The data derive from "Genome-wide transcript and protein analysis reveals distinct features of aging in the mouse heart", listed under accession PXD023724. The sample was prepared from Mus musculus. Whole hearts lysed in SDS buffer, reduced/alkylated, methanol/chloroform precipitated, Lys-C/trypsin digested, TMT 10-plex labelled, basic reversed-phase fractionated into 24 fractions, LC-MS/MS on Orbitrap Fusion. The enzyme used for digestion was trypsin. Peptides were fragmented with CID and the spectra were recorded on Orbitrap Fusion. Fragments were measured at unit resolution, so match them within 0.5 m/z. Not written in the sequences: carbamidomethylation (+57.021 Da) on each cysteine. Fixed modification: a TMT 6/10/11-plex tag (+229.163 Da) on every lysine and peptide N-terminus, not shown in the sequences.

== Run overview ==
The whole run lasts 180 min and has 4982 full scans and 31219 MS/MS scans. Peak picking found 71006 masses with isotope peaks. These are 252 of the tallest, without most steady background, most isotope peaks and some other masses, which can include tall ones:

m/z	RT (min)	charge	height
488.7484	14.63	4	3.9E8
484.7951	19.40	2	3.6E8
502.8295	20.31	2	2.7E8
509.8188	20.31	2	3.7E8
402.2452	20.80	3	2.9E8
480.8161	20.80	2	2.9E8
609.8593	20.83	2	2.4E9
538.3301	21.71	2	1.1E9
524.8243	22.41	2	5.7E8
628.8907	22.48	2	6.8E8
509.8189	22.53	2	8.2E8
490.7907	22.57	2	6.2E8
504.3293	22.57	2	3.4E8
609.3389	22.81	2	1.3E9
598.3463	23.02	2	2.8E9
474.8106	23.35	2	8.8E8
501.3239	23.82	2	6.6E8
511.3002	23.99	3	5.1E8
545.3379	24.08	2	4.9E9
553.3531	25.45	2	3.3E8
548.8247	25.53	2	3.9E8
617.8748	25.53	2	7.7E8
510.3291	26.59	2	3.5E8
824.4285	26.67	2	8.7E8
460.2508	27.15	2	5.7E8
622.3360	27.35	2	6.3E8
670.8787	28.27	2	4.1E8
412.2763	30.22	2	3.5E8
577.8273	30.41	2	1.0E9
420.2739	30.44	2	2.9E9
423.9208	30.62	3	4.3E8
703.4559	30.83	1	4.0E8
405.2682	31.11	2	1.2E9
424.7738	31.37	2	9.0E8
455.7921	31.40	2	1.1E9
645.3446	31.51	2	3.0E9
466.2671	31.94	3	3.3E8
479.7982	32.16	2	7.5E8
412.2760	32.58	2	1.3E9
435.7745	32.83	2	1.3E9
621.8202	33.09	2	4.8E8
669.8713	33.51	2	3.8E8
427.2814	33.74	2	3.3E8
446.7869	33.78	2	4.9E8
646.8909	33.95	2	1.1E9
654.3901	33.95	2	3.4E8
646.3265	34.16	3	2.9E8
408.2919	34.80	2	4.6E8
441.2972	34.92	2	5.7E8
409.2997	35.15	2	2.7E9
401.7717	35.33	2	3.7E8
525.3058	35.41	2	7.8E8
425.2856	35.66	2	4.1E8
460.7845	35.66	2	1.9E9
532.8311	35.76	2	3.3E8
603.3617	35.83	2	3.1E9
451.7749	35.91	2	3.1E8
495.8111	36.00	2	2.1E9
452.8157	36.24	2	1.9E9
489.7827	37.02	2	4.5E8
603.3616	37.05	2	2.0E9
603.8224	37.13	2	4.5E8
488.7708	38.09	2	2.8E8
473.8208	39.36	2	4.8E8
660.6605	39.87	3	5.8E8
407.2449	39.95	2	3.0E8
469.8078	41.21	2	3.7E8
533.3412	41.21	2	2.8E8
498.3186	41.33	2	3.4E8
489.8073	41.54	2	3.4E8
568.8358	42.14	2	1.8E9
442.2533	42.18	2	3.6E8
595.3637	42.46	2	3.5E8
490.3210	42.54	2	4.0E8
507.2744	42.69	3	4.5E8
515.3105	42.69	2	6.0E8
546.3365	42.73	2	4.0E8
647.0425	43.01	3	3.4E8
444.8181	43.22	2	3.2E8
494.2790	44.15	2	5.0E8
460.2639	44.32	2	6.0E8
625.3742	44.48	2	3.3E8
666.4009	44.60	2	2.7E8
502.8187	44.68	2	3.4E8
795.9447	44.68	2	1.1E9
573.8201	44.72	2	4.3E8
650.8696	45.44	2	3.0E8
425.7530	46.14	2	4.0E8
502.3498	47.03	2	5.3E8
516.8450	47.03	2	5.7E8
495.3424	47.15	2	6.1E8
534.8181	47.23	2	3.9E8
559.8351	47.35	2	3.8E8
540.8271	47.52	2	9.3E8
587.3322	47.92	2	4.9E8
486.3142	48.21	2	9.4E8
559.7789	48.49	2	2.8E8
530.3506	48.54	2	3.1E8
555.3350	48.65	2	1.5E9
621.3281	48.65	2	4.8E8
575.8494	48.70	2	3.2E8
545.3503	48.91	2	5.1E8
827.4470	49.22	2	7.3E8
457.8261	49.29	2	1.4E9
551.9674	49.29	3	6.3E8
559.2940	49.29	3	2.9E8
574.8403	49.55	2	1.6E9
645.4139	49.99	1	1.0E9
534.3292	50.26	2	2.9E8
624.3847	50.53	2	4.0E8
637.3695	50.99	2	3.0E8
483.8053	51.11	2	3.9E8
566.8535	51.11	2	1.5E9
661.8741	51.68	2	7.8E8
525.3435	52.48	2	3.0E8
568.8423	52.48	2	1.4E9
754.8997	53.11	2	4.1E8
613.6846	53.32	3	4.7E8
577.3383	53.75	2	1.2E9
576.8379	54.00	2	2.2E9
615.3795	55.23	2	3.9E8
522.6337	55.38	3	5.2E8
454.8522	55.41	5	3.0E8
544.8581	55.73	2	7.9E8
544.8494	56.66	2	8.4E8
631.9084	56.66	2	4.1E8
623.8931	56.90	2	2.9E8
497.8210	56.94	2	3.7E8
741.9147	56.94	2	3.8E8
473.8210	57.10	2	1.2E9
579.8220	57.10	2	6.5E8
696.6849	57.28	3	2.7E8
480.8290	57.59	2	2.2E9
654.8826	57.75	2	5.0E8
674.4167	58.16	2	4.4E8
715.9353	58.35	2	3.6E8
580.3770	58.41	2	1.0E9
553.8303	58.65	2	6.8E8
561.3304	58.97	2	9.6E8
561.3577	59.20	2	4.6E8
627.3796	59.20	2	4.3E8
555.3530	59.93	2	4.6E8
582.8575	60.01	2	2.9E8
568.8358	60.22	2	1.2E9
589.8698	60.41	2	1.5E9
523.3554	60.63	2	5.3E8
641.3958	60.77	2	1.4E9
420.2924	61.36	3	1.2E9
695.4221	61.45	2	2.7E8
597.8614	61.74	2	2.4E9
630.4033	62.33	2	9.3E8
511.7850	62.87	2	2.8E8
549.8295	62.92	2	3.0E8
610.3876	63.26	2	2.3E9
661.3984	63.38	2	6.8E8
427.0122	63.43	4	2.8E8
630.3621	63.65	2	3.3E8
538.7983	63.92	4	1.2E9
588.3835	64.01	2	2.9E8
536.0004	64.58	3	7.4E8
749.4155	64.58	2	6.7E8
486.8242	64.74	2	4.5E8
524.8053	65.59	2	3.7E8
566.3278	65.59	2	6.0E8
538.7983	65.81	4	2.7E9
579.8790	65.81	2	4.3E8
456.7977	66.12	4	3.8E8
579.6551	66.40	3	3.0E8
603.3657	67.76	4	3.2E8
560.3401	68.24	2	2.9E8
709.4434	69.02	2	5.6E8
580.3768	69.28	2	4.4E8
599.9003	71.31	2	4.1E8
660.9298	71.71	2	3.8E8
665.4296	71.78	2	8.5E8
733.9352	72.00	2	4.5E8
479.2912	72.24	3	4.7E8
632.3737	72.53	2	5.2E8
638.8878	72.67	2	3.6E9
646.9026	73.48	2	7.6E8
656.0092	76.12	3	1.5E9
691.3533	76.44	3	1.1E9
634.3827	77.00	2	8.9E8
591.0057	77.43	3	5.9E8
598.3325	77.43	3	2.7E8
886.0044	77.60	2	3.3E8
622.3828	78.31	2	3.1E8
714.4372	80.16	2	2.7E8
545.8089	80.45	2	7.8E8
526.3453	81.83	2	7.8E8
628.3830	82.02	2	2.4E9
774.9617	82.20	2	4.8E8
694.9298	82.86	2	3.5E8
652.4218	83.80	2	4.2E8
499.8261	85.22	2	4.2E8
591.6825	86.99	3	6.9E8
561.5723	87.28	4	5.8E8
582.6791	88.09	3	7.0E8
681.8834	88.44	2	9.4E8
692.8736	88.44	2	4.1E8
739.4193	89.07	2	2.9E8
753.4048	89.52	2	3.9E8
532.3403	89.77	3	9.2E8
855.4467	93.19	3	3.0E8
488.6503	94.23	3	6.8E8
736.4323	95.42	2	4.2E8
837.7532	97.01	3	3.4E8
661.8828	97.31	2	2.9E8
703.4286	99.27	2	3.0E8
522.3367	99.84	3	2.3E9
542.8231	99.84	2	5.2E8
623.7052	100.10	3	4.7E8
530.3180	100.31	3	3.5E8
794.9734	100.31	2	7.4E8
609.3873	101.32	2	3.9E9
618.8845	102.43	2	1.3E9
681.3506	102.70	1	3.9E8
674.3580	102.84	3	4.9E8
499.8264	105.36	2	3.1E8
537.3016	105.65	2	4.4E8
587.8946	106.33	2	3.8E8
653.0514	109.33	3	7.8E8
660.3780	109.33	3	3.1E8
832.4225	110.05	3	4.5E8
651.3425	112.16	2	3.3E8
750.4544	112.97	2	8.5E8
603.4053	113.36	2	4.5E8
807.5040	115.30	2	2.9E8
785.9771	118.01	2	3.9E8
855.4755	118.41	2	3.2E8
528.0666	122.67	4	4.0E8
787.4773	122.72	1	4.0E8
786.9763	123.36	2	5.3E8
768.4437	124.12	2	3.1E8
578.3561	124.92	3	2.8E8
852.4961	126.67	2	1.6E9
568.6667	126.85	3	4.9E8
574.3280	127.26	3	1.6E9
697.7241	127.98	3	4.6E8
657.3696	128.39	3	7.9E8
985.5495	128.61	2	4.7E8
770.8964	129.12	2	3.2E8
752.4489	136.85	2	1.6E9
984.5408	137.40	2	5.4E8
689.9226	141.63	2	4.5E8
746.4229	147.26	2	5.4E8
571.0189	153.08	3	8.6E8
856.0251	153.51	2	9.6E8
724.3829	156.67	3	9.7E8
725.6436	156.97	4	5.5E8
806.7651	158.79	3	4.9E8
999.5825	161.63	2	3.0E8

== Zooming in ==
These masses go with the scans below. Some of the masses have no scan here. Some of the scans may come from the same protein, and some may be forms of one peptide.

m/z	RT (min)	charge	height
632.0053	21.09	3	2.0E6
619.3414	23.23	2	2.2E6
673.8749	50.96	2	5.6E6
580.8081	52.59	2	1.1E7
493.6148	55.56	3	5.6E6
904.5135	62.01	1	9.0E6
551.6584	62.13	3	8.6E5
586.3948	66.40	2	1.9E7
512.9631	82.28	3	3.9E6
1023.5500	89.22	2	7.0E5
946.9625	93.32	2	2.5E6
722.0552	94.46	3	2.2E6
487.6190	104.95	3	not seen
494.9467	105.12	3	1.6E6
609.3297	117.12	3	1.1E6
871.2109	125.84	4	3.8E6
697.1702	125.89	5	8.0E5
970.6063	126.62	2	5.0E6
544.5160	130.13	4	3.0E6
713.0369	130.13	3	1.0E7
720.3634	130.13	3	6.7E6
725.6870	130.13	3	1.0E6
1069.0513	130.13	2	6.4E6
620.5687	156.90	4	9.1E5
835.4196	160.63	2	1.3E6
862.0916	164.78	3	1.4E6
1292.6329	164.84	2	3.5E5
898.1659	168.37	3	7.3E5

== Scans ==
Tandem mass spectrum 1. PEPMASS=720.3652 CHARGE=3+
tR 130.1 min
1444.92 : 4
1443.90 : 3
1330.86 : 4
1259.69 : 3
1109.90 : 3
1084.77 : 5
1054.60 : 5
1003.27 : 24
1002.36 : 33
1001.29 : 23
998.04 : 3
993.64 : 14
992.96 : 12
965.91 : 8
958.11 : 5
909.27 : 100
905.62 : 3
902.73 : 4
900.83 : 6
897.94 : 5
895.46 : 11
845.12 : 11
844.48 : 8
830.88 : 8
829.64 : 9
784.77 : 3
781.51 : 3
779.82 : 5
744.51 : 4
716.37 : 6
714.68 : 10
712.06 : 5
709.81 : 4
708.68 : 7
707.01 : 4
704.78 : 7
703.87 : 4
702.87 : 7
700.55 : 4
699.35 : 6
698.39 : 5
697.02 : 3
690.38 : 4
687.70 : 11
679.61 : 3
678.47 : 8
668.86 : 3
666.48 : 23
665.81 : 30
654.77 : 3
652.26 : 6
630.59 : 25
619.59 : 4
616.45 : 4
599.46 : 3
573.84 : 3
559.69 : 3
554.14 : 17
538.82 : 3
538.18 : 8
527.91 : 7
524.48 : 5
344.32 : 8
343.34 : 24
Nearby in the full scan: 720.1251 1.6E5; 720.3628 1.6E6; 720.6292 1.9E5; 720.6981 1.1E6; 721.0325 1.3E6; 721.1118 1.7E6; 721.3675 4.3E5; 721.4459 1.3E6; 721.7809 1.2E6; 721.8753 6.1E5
Peak assignments:
y5: 619.59
y6: 716.37
y7: 829.64
y10: 1084.77
b9²⁺: 573.84
b10: 1259.69
b10²⁺: 630.59
b11: 1330.86
b11²⁺: 665.81
b12: 1443.90
b14²⁺: 844.48
b17²⁺: 992.96
y6-H2O: 698.39
y3 or b1: 343.34
b15²⁺ or y17²⁺: 909.27
parent-H2O³⁺: 714.68
Possible sequences: {"LSYCGGGEALAIPFEPAR, carrying a sodium ion in place of a proton (+21.982 Da) at an undetermined site": "40%"}
From: UPF0598 protein C8orf82 homolog (Q8VE95), if the peptide is right

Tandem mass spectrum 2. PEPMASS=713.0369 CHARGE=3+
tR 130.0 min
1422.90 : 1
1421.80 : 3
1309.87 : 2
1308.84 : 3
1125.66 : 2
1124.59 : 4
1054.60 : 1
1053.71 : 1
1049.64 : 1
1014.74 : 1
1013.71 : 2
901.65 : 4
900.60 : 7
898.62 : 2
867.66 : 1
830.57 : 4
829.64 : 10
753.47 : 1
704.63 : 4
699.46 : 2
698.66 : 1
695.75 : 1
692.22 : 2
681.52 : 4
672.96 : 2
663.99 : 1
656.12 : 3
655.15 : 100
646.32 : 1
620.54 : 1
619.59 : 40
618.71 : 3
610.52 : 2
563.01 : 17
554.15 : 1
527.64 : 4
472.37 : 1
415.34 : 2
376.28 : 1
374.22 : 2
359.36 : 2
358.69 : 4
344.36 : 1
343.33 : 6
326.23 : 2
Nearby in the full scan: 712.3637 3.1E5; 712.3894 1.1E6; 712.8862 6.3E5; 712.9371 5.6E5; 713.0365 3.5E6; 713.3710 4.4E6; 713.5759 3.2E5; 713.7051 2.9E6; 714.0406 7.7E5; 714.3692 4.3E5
Peak assignments:
y4: 472.37
y7: 829.64
y7²⁺: 415.34
y8: 900.60
y9: 1013.71
b4: 753.47
b9: 1124.59
b9²⁺: 563.01
b10²⁺: 619.59
b11: 1308.84
b11²⁺: 655.15
b12: 1421.80
y3-NH3: 326.23
y6-NH3: 699.46
y7 13C: 830.57
y8 13C: 901.65
y9 13C: 1014.74
b9 13C: 1125.66
b11 13C: 1309.87
b12 13C: 1422.90
Possible sequences: {"LSYCGGGEALAIPFEPAR": "99%"}
From: UPF0598 protein C8orf82 homolog (Q8VE95)

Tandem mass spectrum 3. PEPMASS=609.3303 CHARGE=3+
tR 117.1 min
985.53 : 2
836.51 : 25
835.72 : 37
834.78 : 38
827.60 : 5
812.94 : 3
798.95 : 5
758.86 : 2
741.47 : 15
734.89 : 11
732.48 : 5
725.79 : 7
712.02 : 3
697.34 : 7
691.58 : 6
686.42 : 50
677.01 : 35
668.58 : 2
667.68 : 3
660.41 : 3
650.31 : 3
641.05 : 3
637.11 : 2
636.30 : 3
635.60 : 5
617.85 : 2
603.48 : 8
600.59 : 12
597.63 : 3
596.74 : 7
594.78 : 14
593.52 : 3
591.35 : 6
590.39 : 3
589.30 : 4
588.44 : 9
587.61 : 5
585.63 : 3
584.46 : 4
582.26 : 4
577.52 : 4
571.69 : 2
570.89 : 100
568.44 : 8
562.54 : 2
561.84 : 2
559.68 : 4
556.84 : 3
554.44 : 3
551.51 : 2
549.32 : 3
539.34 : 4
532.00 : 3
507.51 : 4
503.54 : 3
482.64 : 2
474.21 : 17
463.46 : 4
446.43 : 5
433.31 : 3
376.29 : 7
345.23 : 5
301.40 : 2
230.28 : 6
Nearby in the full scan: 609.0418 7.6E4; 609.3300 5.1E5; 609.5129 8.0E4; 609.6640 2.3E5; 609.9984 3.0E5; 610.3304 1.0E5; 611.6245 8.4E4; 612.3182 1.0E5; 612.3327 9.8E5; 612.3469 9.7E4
Peak assignments: none made
Possible sequences: unassigned

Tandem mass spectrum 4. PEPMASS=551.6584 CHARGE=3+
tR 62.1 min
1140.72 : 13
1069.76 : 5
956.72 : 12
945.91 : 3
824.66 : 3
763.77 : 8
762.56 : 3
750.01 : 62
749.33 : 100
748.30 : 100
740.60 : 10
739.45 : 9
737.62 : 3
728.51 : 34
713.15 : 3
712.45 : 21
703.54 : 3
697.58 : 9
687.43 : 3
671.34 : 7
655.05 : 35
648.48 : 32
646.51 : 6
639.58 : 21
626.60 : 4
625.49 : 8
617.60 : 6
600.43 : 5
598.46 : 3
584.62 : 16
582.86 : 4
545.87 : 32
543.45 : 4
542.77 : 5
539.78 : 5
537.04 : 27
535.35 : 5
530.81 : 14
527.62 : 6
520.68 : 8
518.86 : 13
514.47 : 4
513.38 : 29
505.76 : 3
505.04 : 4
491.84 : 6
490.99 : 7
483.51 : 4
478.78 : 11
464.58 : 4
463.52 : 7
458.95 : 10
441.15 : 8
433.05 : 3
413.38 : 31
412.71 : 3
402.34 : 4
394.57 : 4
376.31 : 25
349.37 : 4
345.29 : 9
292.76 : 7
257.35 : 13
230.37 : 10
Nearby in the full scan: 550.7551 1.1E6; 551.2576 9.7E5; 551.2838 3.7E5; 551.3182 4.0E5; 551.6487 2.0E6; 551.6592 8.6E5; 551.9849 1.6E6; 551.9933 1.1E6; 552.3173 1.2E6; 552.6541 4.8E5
Peak assignments:
y1: 376.31
y2: 513.38
y2²⁺: 257.35
y3: 584.62
y3²⁺: 292.76
y4: 697.58
y4²⁺: 349.37
y6²⁺: 463.52
y8²⁺: 527.62
b2: 402.34
b4: 600.43
b5: 671.34
b6: 728.51
b7²⁺: 413.38
b8: 956.72
b8²⁺: 478.78
b9: 1069.76
b9²⁺: 535.35
b10: 1140.72
b11²⁺: 639.58
parent-H2O³⁺: 545.87
y2 13C: 514.47
Possible sequences: {"GDVVAGPMLAHK": "99%"}
From: Dihydrolipoyl dehydrogenase, mitochondrial (Dld, O08749)

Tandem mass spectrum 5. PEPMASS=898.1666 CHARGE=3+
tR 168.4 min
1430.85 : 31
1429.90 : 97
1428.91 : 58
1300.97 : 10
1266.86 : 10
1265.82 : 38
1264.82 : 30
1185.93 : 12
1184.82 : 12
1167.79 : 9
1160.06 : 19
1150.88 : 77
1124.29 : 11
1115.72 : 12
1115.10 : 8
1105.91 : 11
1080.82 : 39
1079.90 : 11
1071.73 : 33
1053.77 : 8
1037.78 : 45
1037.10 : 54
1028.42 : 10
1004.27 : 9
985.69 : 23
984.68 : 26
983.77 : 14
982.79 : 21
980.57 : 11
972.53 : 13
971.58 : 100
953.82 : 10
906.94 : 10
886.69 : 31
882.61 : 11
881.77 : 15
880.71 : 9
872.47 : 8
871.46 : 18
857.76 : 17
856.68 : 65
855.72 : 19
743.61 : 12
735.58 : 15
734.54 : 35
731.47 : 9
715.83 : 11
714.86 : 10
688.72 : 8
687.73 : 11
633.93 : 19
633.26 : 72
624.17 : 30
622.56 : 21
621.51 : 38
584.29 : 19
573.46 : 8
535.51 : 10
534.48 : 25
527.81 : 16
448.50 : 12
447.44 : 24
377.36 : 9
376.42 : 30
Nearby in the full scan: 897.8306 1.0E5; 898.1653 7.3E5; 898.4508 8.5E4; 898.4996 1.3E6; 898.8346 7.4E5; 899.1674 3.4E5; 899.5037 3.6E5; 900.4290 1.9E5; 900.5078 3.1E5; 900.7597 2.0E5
Peak assignments:
y1: 376.42
y2: 447.44
y3: 534.48
y4: 621.51
y5: 734.54
y6: 881.77
y7: 982.79
y8: 1053.77
y10: 1167.79
y11: 1264.82
y11²⁺: 633.26
b5: 743.61
b6: 856.68
b7: 984.68
b8: 1071.73
b9: 1184.82
b11: 1428.91
b16²⁺: 906.94
y11-H2O²⁺: 624.17
y1 13C: 377.36
y3 13C: 535.51
y5 13C: 735.58
b6 13C: 857.76
y6 13C: 882.61
y7 13C: 983.77
Possible sequences: {"LVETAIQSLDEPGGATFLSSAK": "99%"}
From: E3 ubiquitin-protein ligase TRIM63 (Trim63, Q38HM4)

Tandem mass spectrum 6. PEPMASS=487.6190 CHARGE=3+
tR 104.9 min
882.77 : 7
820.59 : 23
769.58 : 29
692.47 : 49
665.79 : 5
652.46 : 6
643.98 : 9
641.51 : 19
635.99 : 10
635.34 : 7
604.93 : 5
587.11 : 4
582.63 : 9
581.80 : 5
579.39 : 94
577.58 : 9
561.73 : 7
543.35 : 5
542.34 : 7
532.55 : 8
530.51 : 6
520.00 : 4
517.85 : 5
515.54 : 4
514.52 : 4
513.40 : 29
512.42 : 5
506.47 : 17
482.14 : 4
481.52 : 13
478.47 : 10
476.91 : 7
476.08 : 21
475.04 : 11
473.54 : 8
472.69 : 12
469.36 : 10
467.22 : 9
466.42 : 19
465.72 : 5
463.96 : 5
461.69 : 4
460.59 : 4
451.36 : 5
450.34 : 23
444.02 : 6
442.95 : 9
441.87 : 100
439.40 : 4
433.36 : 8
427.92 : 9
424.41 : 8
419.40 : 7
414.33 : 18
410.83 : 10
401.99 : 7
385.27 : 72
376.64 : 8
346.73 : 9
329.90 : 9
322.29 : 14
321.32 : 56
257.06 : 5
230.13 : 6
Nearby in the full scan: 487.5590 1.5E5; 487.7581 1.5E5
Peak assignments:
y2: 322.29
y3: 450.34
y4: 579.39
y5: 692.47
y5²⁺: 346.73
y6: 820.59
y6²⁺: 410.83
y7²⁺: 475.04
b2: 414.33
b3: 513.40
b4: 641.51
b4²⁺: 321.32
b5: 769.58
b5²⁺: 385.27
b6: 882.77
b6²⁺: 441.87
b7²⁺: 506.47
b9²⁺: 643.98
y3 13C: 451.36
b3 13C: 514.52
Possible sequences: {"ALVQQLEQFR": "99%"}
From: Apolipoprotein A-IV (Apoa4, P06728)

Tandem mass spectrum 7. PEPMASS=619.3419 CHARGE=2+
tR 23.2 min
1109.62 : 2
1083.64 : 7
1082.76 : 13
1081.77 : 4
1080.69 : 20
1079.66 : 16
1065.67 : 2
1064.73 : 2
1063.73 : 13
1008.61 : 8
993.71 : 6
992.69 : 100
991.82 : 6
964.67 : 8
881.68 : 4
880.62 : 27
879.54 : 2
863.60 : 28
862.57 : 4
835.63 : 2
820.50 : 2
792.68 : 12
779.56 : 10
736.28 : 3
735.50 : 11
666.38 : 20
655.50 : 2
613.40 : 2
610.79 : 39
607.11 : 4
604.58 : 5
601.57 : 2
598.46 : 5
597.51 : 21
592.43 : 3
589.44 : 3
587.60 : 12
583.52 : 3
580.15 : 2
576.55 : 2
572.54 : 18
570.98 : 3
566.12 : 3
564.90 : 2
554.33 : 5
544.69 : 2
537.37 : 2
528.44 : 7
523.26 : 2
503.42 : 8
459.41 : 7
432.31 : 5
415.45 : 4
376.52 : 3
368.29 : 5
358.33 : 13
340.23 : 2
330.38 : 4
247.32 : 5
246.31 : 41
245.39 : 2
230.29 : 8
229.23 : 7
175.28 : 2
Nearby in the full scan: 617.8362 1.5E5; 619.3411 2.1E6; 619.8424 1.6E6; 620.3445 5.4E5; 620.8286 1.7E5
Peak assignments:
y1: 175.28
y2: 246.31
y5: 503.42
y6: 666.38
y7: 779.56
y8: 880.62
b1: 358.33
b2: 459.41
b3: 572.54
b4: 735.50
b5: 792.68
b6: 863.60
b7: 992.69
b8: 1063.73
y2-NH3: 229.23
y8-H2O: 862.57
a1: 330.38
a7: 964.67
parent-H2O²⁺: 610.79
y8 13C: 881.68
b7 13C: 993.71
b8 13C: 1064.73
Possible sequences: {"QTIYGAEAR": "99%"}
From: Succinate dehydrogenase [ubiquinone] flavoprotein subunit, mitochondrial (Sdha, Q8K2B3)

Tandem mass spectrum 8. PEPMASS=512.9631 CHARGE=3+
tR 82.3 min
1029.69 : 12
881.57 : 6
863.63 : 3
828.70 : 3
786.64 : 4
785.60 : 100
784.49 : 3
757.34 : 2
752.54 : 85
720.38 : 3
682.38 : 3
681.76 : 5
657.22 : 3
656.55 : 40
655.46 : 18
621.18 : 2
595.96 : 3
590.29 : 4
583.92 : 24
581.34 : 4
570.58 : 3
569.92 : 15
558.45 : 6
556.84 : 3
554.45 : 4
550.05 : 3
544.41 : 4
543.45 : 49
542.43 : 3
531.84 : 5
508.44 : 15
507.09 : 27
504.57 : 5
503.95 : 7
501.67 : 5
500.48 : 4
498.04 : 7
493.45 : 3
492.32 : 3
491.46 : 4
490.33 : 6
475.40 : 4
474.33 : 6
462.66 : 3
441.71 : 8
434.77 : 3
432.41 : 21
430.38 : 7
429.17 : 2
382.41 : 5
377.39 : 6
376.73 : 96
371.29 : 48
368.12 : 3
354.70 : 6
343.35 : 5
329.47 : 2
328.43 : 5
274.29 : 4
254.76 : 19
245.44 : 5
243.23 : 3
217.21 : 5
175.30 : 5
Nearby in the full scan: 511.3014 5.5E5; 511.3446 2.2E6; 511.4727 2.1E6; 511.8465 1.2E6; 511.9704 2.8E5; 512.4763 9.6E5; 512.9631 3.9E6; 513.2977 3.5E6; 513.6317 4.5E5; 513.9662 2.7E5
Peak assignments:
y1: 175.30
y2: 274.29
y3: 371.29
y4: 508.44
y4²⁺: 254.76
y5: 655.46
y5²⁺: 328.43
y6: 752.54
y6²⁺: 376.73
y7: 881.57
y8²⁺: 498.04
y9²⁺: 554.45
b2: 430.38
b3: 543.45
b4: 656.55
b5: 785.60
b7: 1029.69
b8²⁺: 583.92
y7-H2O²⁺: 432.41
y7²⁺ or b6²⁺: 441.71
parent-H2O³⁺: 507.09
b3 13C: 544.41
b5 13C: 786.64
Possible sequences: {"AEILEPFHPVR": "99%"}
From: NADH dehydrogenase [ubiquinone] 1 subunit C2 (Ndufc2, Q9CQ54)

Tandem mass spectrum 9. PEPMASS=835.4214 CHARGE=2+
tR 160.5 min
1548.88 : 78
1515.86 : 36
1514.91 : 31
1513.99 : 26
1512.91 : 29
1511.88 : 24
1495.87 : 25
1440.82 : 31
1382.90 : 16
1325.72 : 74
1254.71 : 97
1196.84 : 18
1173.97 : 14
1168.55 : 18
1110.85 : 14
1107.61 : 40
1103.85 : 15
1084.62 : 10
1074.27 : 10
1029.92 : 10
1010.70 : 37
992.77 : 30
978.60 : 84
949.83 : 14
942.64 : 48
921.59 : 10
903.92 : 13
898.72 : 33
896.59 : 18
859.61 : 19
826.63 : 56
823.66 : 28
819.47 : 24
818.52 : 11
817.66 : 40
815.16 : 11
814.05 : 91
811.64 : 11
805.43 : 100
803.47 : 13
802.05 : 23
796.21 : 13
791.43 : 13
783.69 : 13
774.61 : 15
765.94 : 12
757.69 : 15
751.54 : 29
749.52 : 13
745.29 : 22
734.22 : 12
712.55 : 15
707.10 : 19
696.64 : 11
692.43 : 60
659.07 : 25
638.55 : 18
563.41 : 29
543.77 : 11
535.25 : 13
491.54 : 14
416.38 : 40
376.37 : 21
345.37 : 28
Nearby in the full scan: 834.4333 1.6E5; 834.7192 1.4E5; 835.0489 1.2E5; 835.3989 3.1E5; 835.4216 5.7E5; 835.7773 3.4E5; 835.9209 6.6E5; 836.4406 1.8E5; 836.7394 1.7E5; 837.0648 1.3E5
Peak assignments:
y3: 345.37
y6: 774.61
y7: 921.59
y8: 978.60
y9: 1107.61
y10: 1254.71
b1: 416.38
b2: 563.41
b3: 692.43
b4: 749.52
b5: 896.59
b6: 1010.70
b8: 1325.72
b10: 1495.87
parent-H2O²⁺: 826.63
Possible sequences: {"WFEGFNWEGLR": "99%"}
From: cGMP-dependent protein kinase 1 (Prkg1, P0C605)

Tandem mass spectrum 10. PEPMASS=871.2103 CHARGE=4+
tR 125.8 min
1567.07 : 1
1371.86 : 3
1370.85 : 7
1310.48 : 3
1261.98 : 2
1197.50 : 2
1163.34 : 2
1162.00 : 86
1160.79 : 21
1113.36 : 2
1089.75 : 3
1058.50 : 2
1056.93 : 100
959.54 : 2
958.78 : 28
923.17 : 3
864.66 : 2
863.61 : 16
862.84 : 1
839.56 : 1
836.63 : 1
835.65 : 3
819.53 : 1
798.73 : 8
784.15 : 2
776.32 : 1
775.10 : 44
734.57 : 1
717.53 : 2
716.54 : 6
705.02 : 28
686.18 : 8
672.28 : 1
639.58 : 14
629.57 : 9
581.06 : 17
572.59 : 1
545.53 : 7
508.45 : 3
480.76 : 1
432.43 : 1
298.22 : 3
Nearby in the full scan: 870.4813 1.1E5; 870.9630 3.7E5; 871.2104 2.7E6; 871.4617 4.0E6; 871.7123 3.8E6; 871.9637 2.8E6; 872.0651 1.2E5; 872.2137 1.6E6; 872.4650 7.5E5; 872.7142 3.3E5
Peak assignments:
y15²⁺: 958.78
y15³⁺: 639.58
y17²⁺: 1056.93
y17³⁺: 705.02
y18²⁺: 1113.36
y19²⁺: 1162.00
y19³⁺: 775.10
y20³⁺: 798.73
y22²⁺: 1310.48
y23³⁺: 923.17
b5: 716.54
b6: 863.61
b8: 1089.75
b8²⁺: 545.53
b9: 1160.79
b9²⁺: 581.06
b10²⁺: 629.57
b11: 1370.85
b11²⁺: 686.18
a6: 835.65
b5 13C: 717.53
b6 13C: 864.66
b11 13C: 1371.86
Possible sequences: {"VTGTQFPEAPLPVPCNPNDVSHGYVTVK": "90%"}
From: Bifunctional epoxide hydrolase 2 (Ephx2, P34914)

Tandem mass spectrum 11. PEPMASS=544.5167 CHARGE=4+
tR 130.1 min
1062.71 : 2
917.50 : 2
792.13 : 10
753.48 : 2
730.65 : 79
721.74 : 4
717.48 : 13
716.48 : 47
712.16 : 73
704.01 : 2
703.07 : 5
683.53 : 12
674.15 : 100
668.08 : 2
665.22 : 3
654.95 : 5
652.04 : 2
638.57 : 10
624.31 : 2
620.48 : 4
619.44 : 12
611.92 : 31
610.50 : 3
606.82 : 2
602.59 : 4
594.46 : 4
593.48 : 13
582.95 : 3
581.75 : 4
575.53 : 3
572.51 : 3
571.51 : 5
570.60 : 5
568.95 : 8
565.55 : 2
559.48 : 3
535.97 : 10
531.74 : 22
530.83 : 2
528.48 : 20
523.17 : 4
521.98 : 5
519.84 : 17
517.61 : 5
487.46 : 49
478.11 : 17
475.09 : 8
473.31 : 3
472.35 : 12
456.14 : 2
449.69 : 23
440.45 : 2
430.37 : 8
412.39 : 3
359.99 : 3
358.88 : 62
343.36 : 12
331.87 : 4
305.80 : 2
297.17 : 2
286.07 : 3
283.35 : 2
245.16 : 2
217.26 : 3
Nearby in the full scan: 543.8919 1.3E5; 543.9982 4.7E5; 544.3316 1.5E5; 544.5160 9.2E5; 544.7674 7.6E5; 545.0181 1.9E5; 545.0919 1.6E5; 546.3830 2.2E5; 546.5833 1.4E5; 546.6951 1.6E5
Compared with scan 2, the neutral mass is about 37.95 Da heavier. The peaks in common include scan 2's b4 and y4. Moved by the same mass, divided by the ion's charge: that scan's b10²⁺ to 638.57, b11²⁺ to 674.15.
Peak assignments:
y4: 472.35
y5: 619.44
y6: 716.48
y6²⁺: 358.88
y12²⁺: 654.95
y13²⁺: 683.53
y14²⁺: 712.16
y15²⁺: 792.13
b2: 430.37
b3: 593.48
b4: 753.48
b10²⁺: 638.57
b11²⁺: 674.15
b12²⁺: 730.65
b2-H2O: 412.39
b3-H2O: 575.53
b1 or y3: 343.36
y4 13C: 473.31
b3 13C: 594.46
y5 13C: 620.48
y6 13C: 717.48
Possible sequences: {"LSYCGGGEALAIPFEPAR + a calcium ion in place of two protons (+37.947 Da) (site open)": "90%"}
From: UPF0598 protein C8orf82 homolog (Q8VE95)

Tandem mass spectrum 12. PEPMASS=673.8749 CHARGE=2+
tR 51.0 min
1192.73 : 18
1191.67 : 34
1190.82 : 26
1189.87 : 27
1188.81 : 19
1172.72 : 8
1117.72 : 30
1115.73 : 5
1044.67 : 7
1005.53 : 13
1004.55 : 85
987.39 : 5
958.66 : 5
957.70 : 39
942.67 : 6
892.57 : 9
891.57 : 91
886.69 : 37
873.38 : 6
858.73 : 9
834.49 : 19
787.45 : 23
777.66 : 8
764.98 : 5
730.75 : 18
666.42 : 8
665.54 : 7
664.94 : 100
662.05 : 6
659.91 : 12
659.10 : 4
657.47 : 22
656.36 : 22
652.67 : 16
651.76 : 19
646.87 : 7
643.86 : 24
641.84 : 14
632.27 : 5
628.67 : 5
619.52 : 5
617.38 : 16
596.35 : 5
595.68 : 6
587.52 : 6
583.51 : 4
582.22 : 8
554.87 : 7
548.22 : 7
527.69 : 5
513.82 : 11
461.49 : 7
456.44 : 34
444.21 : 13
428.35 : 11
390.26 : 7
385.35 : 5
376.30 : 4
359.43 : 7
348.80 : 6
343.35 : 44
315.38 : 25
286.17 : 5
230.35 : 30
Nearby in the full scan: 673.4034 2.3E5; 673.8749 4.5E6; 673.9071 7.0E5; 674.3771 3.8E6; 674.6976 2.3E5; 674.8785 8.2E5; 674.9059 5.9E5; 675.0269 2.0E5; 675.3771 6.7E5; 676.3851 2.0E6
Peak assignments:
y4: 390.26
y5: 461.49
y7: 617.38
y9: 834.49
y10: 891.57
y11: 1004.55
b1: 343.35
b2: 456.44
b5: 730.75
b6: 787.45
b7: 886.69
b8: 957.70
b9: 1044.67
b10: 1115.73
b11: 1172.72
y3-NH3: 286.17
y5-NH3: 444.21
y10-H2O: 873.38
a1: 315.38
a2: 428.35
parent-H2O²⁺: 664.94
y10 13C: 892.57
b8 13C: 958.66
y11 13C: 1005.53
Possible sequences: {"LLGGCGVASAGR": "99%"}
From: Tensin-2 (Tns2, Q8CGB6)

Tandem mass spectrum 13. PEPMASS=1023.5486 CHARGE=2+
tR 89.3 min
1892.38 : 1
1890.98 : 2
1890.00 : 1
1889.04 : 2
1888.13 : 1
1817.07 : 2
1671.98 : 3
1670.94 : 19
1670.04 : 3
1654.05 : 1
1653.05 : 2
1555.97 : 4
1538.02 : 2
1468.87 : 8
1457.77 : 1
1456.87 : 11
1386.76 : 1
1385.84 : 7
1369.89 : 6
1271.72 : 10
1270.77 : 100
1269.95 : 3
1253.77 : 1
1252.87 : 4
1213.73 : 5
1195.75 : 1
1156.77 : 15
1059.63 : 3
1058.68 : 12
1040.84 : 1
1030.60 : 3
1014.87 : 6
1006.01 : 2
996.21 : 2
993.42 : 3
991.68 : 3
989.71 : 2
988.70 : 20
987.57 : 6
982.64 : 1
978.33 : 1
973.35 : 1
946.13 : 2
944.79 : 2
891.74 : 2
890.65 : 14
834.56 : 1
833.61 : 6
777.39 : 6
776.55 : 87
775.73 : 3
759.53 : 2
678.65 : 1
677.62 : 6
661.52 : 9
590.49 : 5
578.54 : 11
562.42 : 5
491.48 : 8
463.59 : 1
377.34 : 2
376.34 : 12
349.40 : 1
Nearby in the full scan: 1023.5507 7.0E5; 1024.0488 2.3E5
Peak assignments:
y1: 376.34
y3: 578.54
y4: 677.62
y7: 988.70
y9: 1156.77
y10: 1213.73
y11: 1270.77
y12: 1385.84
y13: 1456.87
y15: 1670.04
b3: 590.49
b4: 661.52
b6: 833.61
b7: 890.65
b8: 987.57
b9: 1058.68
b12: 1369.89
b13: 1468.87
b15: 1670.94
y10-H2O: 1195.75
a1: 349.40
a3: 562.42
a9: 1030.60
y5 or b5: 776.55
parent-H2O²⁺: 1014.87
y4 13C: 678.65
b6 13C: 834.56
y7 13C: 989.71
y11 13C: 1271.72
y12 13C: 1386.76
y13 13C: 1457.77
b15 13C: 1671.98
Possible sequences: {"FNVAN[Deamidated]GGPAPDVVSDK": "40%"}
From: Phosphoglucomutase-like protein 5 (Pgm5, Q8BZF8), if the peptide is right

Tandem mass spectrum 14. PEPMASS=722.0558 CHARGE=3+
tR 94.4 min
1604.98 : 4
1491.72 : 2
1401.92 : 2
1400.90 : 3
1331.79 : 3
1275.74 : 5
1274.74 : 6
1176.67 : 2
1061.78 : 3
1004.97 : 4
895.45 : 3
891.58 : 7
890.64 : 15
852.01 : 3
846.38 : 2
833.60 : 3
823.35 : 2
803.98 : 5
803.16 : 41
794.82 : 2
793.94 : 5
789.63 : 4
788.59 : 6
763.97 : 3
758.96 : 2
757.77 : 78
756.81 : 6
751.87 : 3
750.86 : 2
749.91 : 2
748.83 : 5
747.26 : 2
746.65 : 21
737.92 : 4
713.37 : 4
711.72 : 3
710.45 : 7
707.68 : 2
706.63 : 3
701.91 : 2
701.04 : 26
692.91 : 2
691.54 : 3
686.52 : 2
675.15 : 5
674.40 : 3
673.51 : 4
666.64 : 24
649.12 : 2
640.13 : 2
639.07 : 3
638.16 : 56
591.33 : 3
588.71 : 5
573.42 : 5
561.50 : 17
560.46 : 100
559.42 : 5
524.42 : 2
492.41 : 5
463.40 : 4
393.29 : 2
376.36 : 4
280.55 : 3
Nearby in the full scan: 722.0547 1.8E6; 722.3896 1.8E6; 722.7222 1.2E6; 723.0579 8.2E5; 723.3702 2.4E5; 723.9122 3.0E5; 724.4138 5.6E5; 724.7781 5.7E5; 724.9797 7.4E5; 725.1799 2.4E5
Peak assignments:
y1: 376.36
y2: 463.40
y3: 560.46
y4: 673.51
y5: 833.60
y6: 890.64
b3: 573.42
b6: 788.59
b8: 1061.78
b10: 1274.74
b10²⁺: 638.16
b11: 1331.79
b11²⁺: 666.64
b12: 1491.72
b12²⁺: 746.65
b13: 1604.98
b13²⁺: 803.16
b13-H2O²⁺: 793.94
y3 13C: 561.50
y6 13C: 891.58
b10 13C: 1275.74
Possible sequences: {"ETLGGTCLNVGCIPSK": "99%"}
From: Dihydrolipoyl dehydrogenase, mitochondrial (Dld, O08749)

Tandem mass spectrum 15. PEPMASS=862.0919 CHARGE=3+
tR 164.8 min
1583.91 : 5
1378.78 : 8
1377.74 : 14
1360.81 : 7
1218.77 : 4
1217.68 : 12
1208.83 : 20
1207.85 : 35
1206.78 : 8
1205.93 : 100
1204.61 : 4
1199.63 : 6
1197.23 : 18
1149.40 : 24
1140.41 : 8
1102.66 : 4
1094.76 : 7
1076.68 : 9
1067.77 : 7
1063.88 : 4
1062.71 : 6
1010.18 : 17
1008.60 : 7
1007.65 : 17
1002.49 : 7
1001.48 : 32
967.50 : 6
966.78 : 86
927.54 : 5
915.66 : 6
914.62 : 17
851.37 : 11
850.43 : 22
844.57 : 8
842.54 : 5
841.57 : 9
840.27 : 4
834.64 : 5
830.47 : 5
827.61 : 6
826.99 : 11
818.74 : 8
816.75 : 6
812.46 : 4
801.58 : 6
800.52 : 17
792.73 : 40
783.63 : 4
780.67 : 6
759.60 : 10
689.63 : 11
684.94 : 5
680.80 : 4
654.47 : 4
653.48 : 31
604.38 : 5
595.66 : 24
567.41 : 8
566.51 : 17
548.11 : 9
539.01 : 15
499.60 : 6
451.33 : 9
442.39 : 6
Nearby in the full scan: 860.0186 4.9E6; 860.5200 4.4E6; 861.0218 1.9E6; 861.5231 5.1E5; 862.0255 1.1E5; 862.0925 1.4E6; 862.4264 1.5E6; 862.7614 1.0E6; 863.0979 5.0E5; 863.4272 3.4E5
Peak assignments:
y3: 451.33
y4: 566.51
y5: 653.48
y6: 800.52
y7: 914.62
y8: 1001.48
y9: 1102.66
y10: 1217.68
y11: 1377.74
y11²⁺: 689.63
b2: 442.39
b3: 499.60
b5: 759.60
b7: 1007.65
b8: 1094.76
b8²⁺: 548.11
b9: 1207.85
b12: 1583.91
b12²⁺: 792.73
b15²⁺: 966.78
b16²⁺: 1010.18
b17²⁺: 1067.77
b18²⁺: 1149.40
b19²⁺: 1205.93
y10-H2O: 1199.63
y13-H2O²⁺: 780.67
b8-H2O: 1076.68
b13-H2O²⁺: 826.99
y4 13C: 567.41
y5 13C: 654.47
y6 13C: 801.58
y7 13C: 915.66
y8 13C: 1002.49
b7 13C: 1008.60
b9 13C: 1208.83
y10 13C: 1218.77
y11 13C: 1378.78
Possible sequences: {"VLGPYTFSICDTSNFSDYIR": "99%"}
From: Ubiquitin-like modifier-activating enzyme 1 (Uba1, Q02053)

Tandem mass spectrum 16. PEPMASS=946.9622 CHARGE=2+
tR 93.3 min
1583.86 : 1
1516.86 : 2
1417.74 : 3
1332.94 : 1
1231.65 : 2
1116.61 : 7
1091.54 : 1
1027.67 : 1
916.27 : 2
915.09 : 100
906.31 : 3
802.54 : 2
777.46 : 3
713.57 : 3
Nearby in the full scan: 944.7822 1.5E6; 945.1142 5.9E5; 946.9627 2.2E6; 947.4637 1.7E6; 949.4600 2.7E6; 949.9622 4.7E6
Peak assignments:
y6: 802.54
y9: 1116.61
y10: 1231.65
y11: 1417.74
b4: 777.46
b7: 1091.54
Possible sequences: {"M[Oxidation]VWDNAEIQWEAR": "90%"}
From: Ecto-ADP-ribosyltransferase 3 (Art3, Q8R2G4)

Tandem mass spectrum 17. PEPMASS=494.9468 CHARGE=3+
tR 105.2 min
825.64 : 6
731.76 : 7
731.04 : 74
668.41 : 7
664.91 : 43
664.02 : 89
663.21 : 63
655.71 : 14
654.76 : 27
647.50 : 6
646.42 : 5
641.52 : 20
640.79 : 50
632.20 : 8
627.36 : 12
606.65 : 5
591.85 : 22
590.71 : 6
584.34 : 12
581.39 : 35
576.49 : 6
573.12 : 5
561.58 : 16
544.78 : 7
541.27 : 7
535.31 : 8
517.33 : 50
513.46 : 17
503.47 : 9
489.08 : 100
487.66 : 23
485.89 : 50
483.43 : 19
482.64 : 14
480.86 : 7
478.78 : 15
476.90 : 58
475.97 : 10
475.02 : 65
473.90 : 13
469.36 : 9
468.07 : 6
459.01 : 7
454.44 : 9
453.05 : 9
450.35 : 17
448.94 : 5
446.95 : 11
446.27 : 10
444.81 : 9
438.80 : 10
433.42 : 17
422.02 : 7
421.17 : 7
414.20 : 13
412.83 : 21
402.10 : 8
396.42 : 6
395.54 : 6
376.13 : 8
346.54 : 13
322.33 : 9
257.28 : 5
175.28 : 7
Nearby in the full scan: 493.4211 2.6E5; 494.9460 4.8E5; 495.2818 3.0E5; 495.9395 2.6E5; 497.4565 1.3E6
Relative to scan 6, the neutral mass is about 21.98 Da heavier. Shared peaks include that scan's b2, b3, b4, y2 and y3. Moved by the same mass, divided by the ion's charge: scan 6's b7²⁺ to 517.33, y6²⁺ to 422.02, y7²⁺ to 485.89.
Peak assignments:
y1: 175.28
y2: 322.33
y3: 450.35
y6²⁺: 422.02
y7²⁺: 485.89
y8²⁺: 535.31
y9²⁺: 591.85
b2: 414.20
b3: 513.46
b4: 641.52
b7²⁺: 517.33
b8²⁺: 581.39
y4-NH3: 584.34
b2-H2O: 396.42
parent-H2O³⁺: 489.08
Possible sequences: {"ALVQQLEQFR + a sodium ion in place of a proton (+21.982 Da) (site open)": "90%"}
From: Apolipoprotein A-IV (Apoa4, P06728)

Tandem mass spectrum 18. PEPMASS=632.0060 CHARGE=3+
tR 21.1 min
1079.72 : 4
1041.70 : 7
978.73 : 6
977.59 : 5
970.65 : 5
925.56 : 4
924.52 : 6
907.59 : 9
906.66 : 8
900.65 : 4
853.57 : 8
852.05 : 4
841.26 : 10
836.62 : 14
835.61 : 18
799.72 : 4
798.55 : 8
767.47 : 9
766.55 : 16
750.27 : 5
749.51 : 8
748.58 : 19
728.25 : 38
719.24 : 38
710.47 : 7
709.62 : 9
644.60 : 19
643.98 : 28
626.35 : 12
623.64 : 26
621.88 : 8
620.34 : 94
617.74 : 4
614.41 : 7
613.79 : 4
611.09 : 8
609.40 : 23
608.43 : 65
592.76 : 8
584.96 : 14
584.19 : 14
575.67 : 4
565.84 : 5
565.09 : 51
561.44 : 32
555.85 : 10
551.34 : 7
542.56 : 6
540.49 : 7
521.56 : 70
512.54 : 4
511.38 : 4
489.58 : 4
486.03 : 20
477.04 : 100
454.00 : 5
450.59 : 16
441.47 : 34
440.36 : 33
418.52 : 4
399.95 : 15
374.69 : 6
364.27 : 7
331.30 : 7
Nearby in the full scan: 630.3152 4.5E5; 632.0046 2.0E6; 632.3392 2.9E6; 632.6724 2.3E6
Peak assignments:
y4: 440.36
y5: 511.38
y6: 608.43
y7: 709.62
y8: 766.55
y9: 853.57
y10: 924.52
b1: 331.30
b6: 798.55
b6²⁺: 399.95
b8: 970.65
b8²⁺: 486.03
b9: 1041.70
b9²⁺: 521.56
b10²⁺: 565.09
b12²⁺: 643.98
b14²⁺: 728.25
y8-H2O: 748.58
y10-NH3: 907.59
b10-H2O²⁺: 555.85
b14-H2O²⁺: 719.24
y13²⁺ or b11-H2O²⁺: 584.19
parent-H2O³⁺: 626.35
y6 13C: 609.40
y8 13C: 767.47
b6 13C: 799.72
y10 13C: 925.56
Possible sequences: {"TPGNQATAASGTPAPPAR": "99%"}
From: Y-box-binding protein 2 (Ybx2, Q9Z2C8)

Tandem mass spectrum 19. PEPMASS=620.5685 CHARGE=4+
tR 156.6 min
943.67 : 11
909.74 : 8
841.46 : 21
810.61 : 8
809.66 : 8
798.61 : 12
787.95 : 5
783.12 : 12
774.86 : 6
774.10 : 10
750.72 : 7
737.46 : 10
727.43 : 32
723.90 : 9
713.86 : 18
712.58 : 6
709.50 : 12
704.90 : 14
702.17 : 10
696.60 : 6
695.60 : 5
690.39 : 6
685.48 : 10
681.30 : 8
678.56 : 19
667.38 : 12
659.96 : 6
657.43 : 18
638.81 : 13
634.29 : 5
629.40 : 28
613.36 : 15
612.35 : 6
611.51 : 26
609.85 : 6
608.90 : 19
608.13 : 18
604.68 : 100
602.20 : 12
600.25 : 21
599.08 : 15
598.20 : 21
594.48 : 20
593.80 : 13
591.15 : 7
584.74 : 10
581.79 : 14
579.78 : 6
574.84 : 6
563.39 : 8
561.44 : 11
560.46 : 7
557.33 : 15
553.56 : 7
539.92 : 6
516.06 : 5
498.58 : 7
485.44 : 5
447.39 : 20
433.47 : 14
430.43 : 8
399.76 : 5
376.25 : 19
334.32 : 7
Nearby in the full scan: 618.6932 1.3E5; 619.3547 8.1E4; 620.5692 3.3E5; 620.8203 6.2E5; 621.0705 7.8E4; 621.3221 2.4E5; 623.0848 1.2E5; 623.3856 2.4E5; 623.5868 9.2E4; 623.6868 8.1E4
Peak assignments:
y1: 376.25
y2: 447.39
y3: 594.48
y4: 709.50
y5: 810.61
y10²⁺: 727.43
y12²⁺: 841.46
b4: 598.20
b5: 685.48
b6: 798.61
b10²⁺: 638.81
b11²⁺: 712.58
b15²⁺: 943.67
b5-H2O: 667.38
Possible sequences: {"SLPASLVEPDFVM[Oxidation]TDFAK with a calcium ion in place of two protons (+37.947 Da) (unlocalised)": "90%"}
From: Ubiquitin-like modifier-activating enzyme 1 (Uba1, Q02053)

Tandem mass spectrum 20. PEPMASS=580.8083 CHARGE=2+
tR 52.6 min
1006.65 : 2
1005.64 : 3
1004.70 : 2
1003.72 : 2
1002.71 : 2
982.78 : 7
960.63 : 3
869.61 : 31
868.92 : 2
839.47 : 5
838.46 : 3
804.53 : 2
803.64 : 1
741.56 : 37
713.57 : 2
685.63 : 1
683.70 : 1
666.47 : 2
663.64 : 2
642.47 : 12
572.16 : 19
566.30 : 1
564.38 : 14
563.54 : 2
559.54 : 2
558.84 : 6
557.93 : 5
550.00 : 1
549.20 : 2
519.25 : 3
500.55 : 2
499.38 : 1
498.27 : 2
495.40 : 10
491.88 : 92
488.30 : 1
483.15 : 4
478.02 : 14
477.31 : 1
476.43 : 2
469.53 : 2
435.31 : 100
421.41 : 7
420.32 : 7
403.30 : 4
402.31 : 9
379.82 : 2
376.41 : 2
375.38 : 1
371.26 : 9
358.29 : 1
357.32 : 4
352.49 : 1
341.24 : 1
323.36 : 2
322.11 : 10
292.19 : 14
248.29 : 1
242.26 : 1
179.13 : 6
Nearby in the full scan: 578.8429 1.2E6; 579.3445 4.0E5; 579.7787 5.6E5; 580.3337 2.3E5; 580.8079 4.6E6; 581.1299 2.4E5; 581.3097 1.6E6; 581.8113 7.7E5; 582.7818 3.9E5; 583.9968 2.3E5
Peak assignments:
y1: 179.13
y2: 292.19
y3: 420.32
y4: 519.25
y5: 666.47
b3: 495.40
b4: 642.47
b4²⁺: 322.11
b5: 741.56
b5²⁺: 371.26
b6: 869.61
b6²⁺: 435.31
b7: 982.78
b7²⁺: 491.88
y3-H2O or y6²⁺: 402.31
parent-H2O²⁺: 572.16
Possible sequences: {"GAHFVQLC": "99%"}
From: Methylcrotonoyl-CoA carboxylase beta chain, mitochondrial (Mccc2, Q3ULD5)

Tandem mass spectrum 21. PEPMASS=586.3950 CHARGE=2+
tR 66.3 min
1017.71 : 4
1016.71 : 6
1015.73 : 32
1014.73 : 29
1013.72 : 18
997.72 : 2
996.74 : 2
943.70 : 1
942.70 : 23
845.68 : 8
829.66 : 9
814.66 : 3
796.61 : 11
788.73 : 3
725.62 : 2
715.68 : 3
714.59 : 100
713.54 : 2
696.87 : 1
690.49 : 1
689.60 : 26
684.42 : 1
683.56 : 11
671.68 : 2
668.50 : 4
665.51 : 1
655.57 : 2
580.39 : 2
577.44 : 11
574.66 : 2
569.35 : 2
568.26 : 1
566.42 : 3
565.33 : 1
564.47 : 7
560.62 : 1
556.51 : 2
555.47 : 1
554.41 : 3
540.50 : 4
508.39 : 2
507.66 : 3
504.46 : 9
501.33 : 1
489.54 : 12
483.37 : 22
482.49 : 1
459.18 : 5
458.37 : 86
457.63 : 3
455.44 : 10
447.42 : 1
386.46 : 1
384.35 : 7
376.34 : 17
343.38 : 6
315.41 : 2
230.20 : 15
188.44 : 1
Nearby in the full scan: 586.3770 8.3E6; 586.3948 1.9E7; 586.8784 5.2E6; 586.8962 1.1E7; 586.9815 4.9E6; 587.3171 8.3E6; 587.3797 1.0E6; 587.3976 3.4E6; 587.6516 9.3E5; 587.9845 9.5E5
Peak assignments:
y1: 376.34
y2: 489.54
y4: 689.60
y5: 788.73
y6: 845.68
b2: 384.35
b3: 483.37
b5: 683.56
b6: 796.61
b4-H2O: 566.42
a3: 455.44
a4: 556.51
parent-H2O²⁺: 577.44
b5 13C: 684.42
y4 13C: 690.49
Possible sequences: {"PGVTVLK": "95%"}
From: Myosin-binding protein C, cardiac-type (Mybpc3, Q3UIK0)

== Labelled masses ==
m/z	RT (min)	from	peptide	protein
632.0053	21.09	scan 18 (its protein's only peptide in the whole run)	TPGNQATAASGTPAPPAR	Ybx2 (rests on one peptide)
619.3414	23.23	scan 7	QTIYGAEAR	Sdha
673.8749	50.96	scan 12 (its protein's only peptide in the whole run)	LLGGCGVASAGR	Tns2 (rests on one peptide)
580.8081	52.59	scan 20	GAHFVQLC	Mccc2
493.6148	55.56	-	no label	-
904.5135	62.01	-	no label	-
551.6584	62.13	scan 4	GDVVAGPMLAHK	Dld
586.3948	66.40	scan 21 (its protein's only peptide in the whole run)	PGVTVLK	Mybpc3 (rests on one peptide)
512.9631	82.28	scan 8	AEILEPFHPVR	Ndufc2
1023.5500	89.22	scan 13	FNVAN[Deamidated]GGPAPDVVSDK (only a guess)	Pgm5, if the peptide is right
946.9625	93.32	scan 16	M[Oxidation]VWDNAEIQWEAR	Art3
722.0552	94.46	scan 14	ETLGGTCLNVGCIPSK	Dld
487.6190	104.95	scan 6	ALVQQLEQFR	Apoa4
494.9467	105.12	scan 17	ALVQQLEQFR with a sodium ion in place of a proton (+21.982 Da) (unlocalised)	Apoa4
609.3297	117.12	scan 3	no label	-
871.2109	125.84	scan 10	VTGTQFPEAPLPVPCNPNDVSHGYVTVK	Ephx2
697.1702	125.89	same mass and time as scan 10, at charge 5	VTGTQFPEAPLPVPCNPNDVSHGYVTVK	Ephx2
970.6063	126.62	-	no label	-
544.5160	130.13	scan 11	LSYCGGGEALAIPFEPAR with a calcium ion in place of two protons (+37.947 Da); the site is not settled	UPF0598 protein C8orf82 homolog (Q8VE95)
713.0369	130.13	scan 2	LSYCGGGEALAIPFEPAR	UPF0598 protein C8orf82 homolog (Q8VE95)
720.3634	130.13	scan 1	LSYCGGGEALAIPFEPAR, carrying a sodium ion in place of a proton (+21.982 Da) at an undetermined site (only a guess)	UPF0598 protein C8orf82 homolog (Q8VE95), if the peptide is right
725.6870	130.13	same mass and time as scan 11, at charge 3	LSYCGGGEALAIPFEPAR + a calcium ion in place of two protons (+37.947 Da) (site open)	UPF0598 protein C8orf82 homolog (Q8VE95)
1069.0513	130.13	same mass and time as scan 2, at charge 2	LSYCGGGEALAIPFEPAR	UPF0598 protein C8orf82 homolog (Q8VE95)
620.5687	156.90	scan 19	SLPASLVEPDFVM[Oxidation]TDFAK and a calcium ion in place of two protons (+37.947 Da), position not fixed by the fragments	Uba1
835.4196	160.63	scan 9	WFEGFNWEGLR	Prkg1
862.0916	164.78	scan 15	VLGPYTFSICDTSNFSDYIR	Uba1
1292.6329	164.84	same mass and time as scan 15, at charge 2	VLGPYTFSICDTSNFSDYIR	Uba1
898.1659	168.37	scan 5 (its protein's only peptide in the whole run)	LVETAIQSLDEPGGATFLSSAK	Trim63 (rests on one peptide)

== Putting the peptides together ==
- Scans 4 and 14: 2 peptides of Dihydrolipoyl dehydrogenase, mitochondrial (Dld, O08749). These scans cover residues 74-89 and 354-365 of its 509 residues.
- Scans 15 and 19: 2 peptides of Ubiquitin-like modifier-activating enzyme 1 (Uba1, Q02053). These scans cover residues 269-288 and 305-322 of its 1058 residues.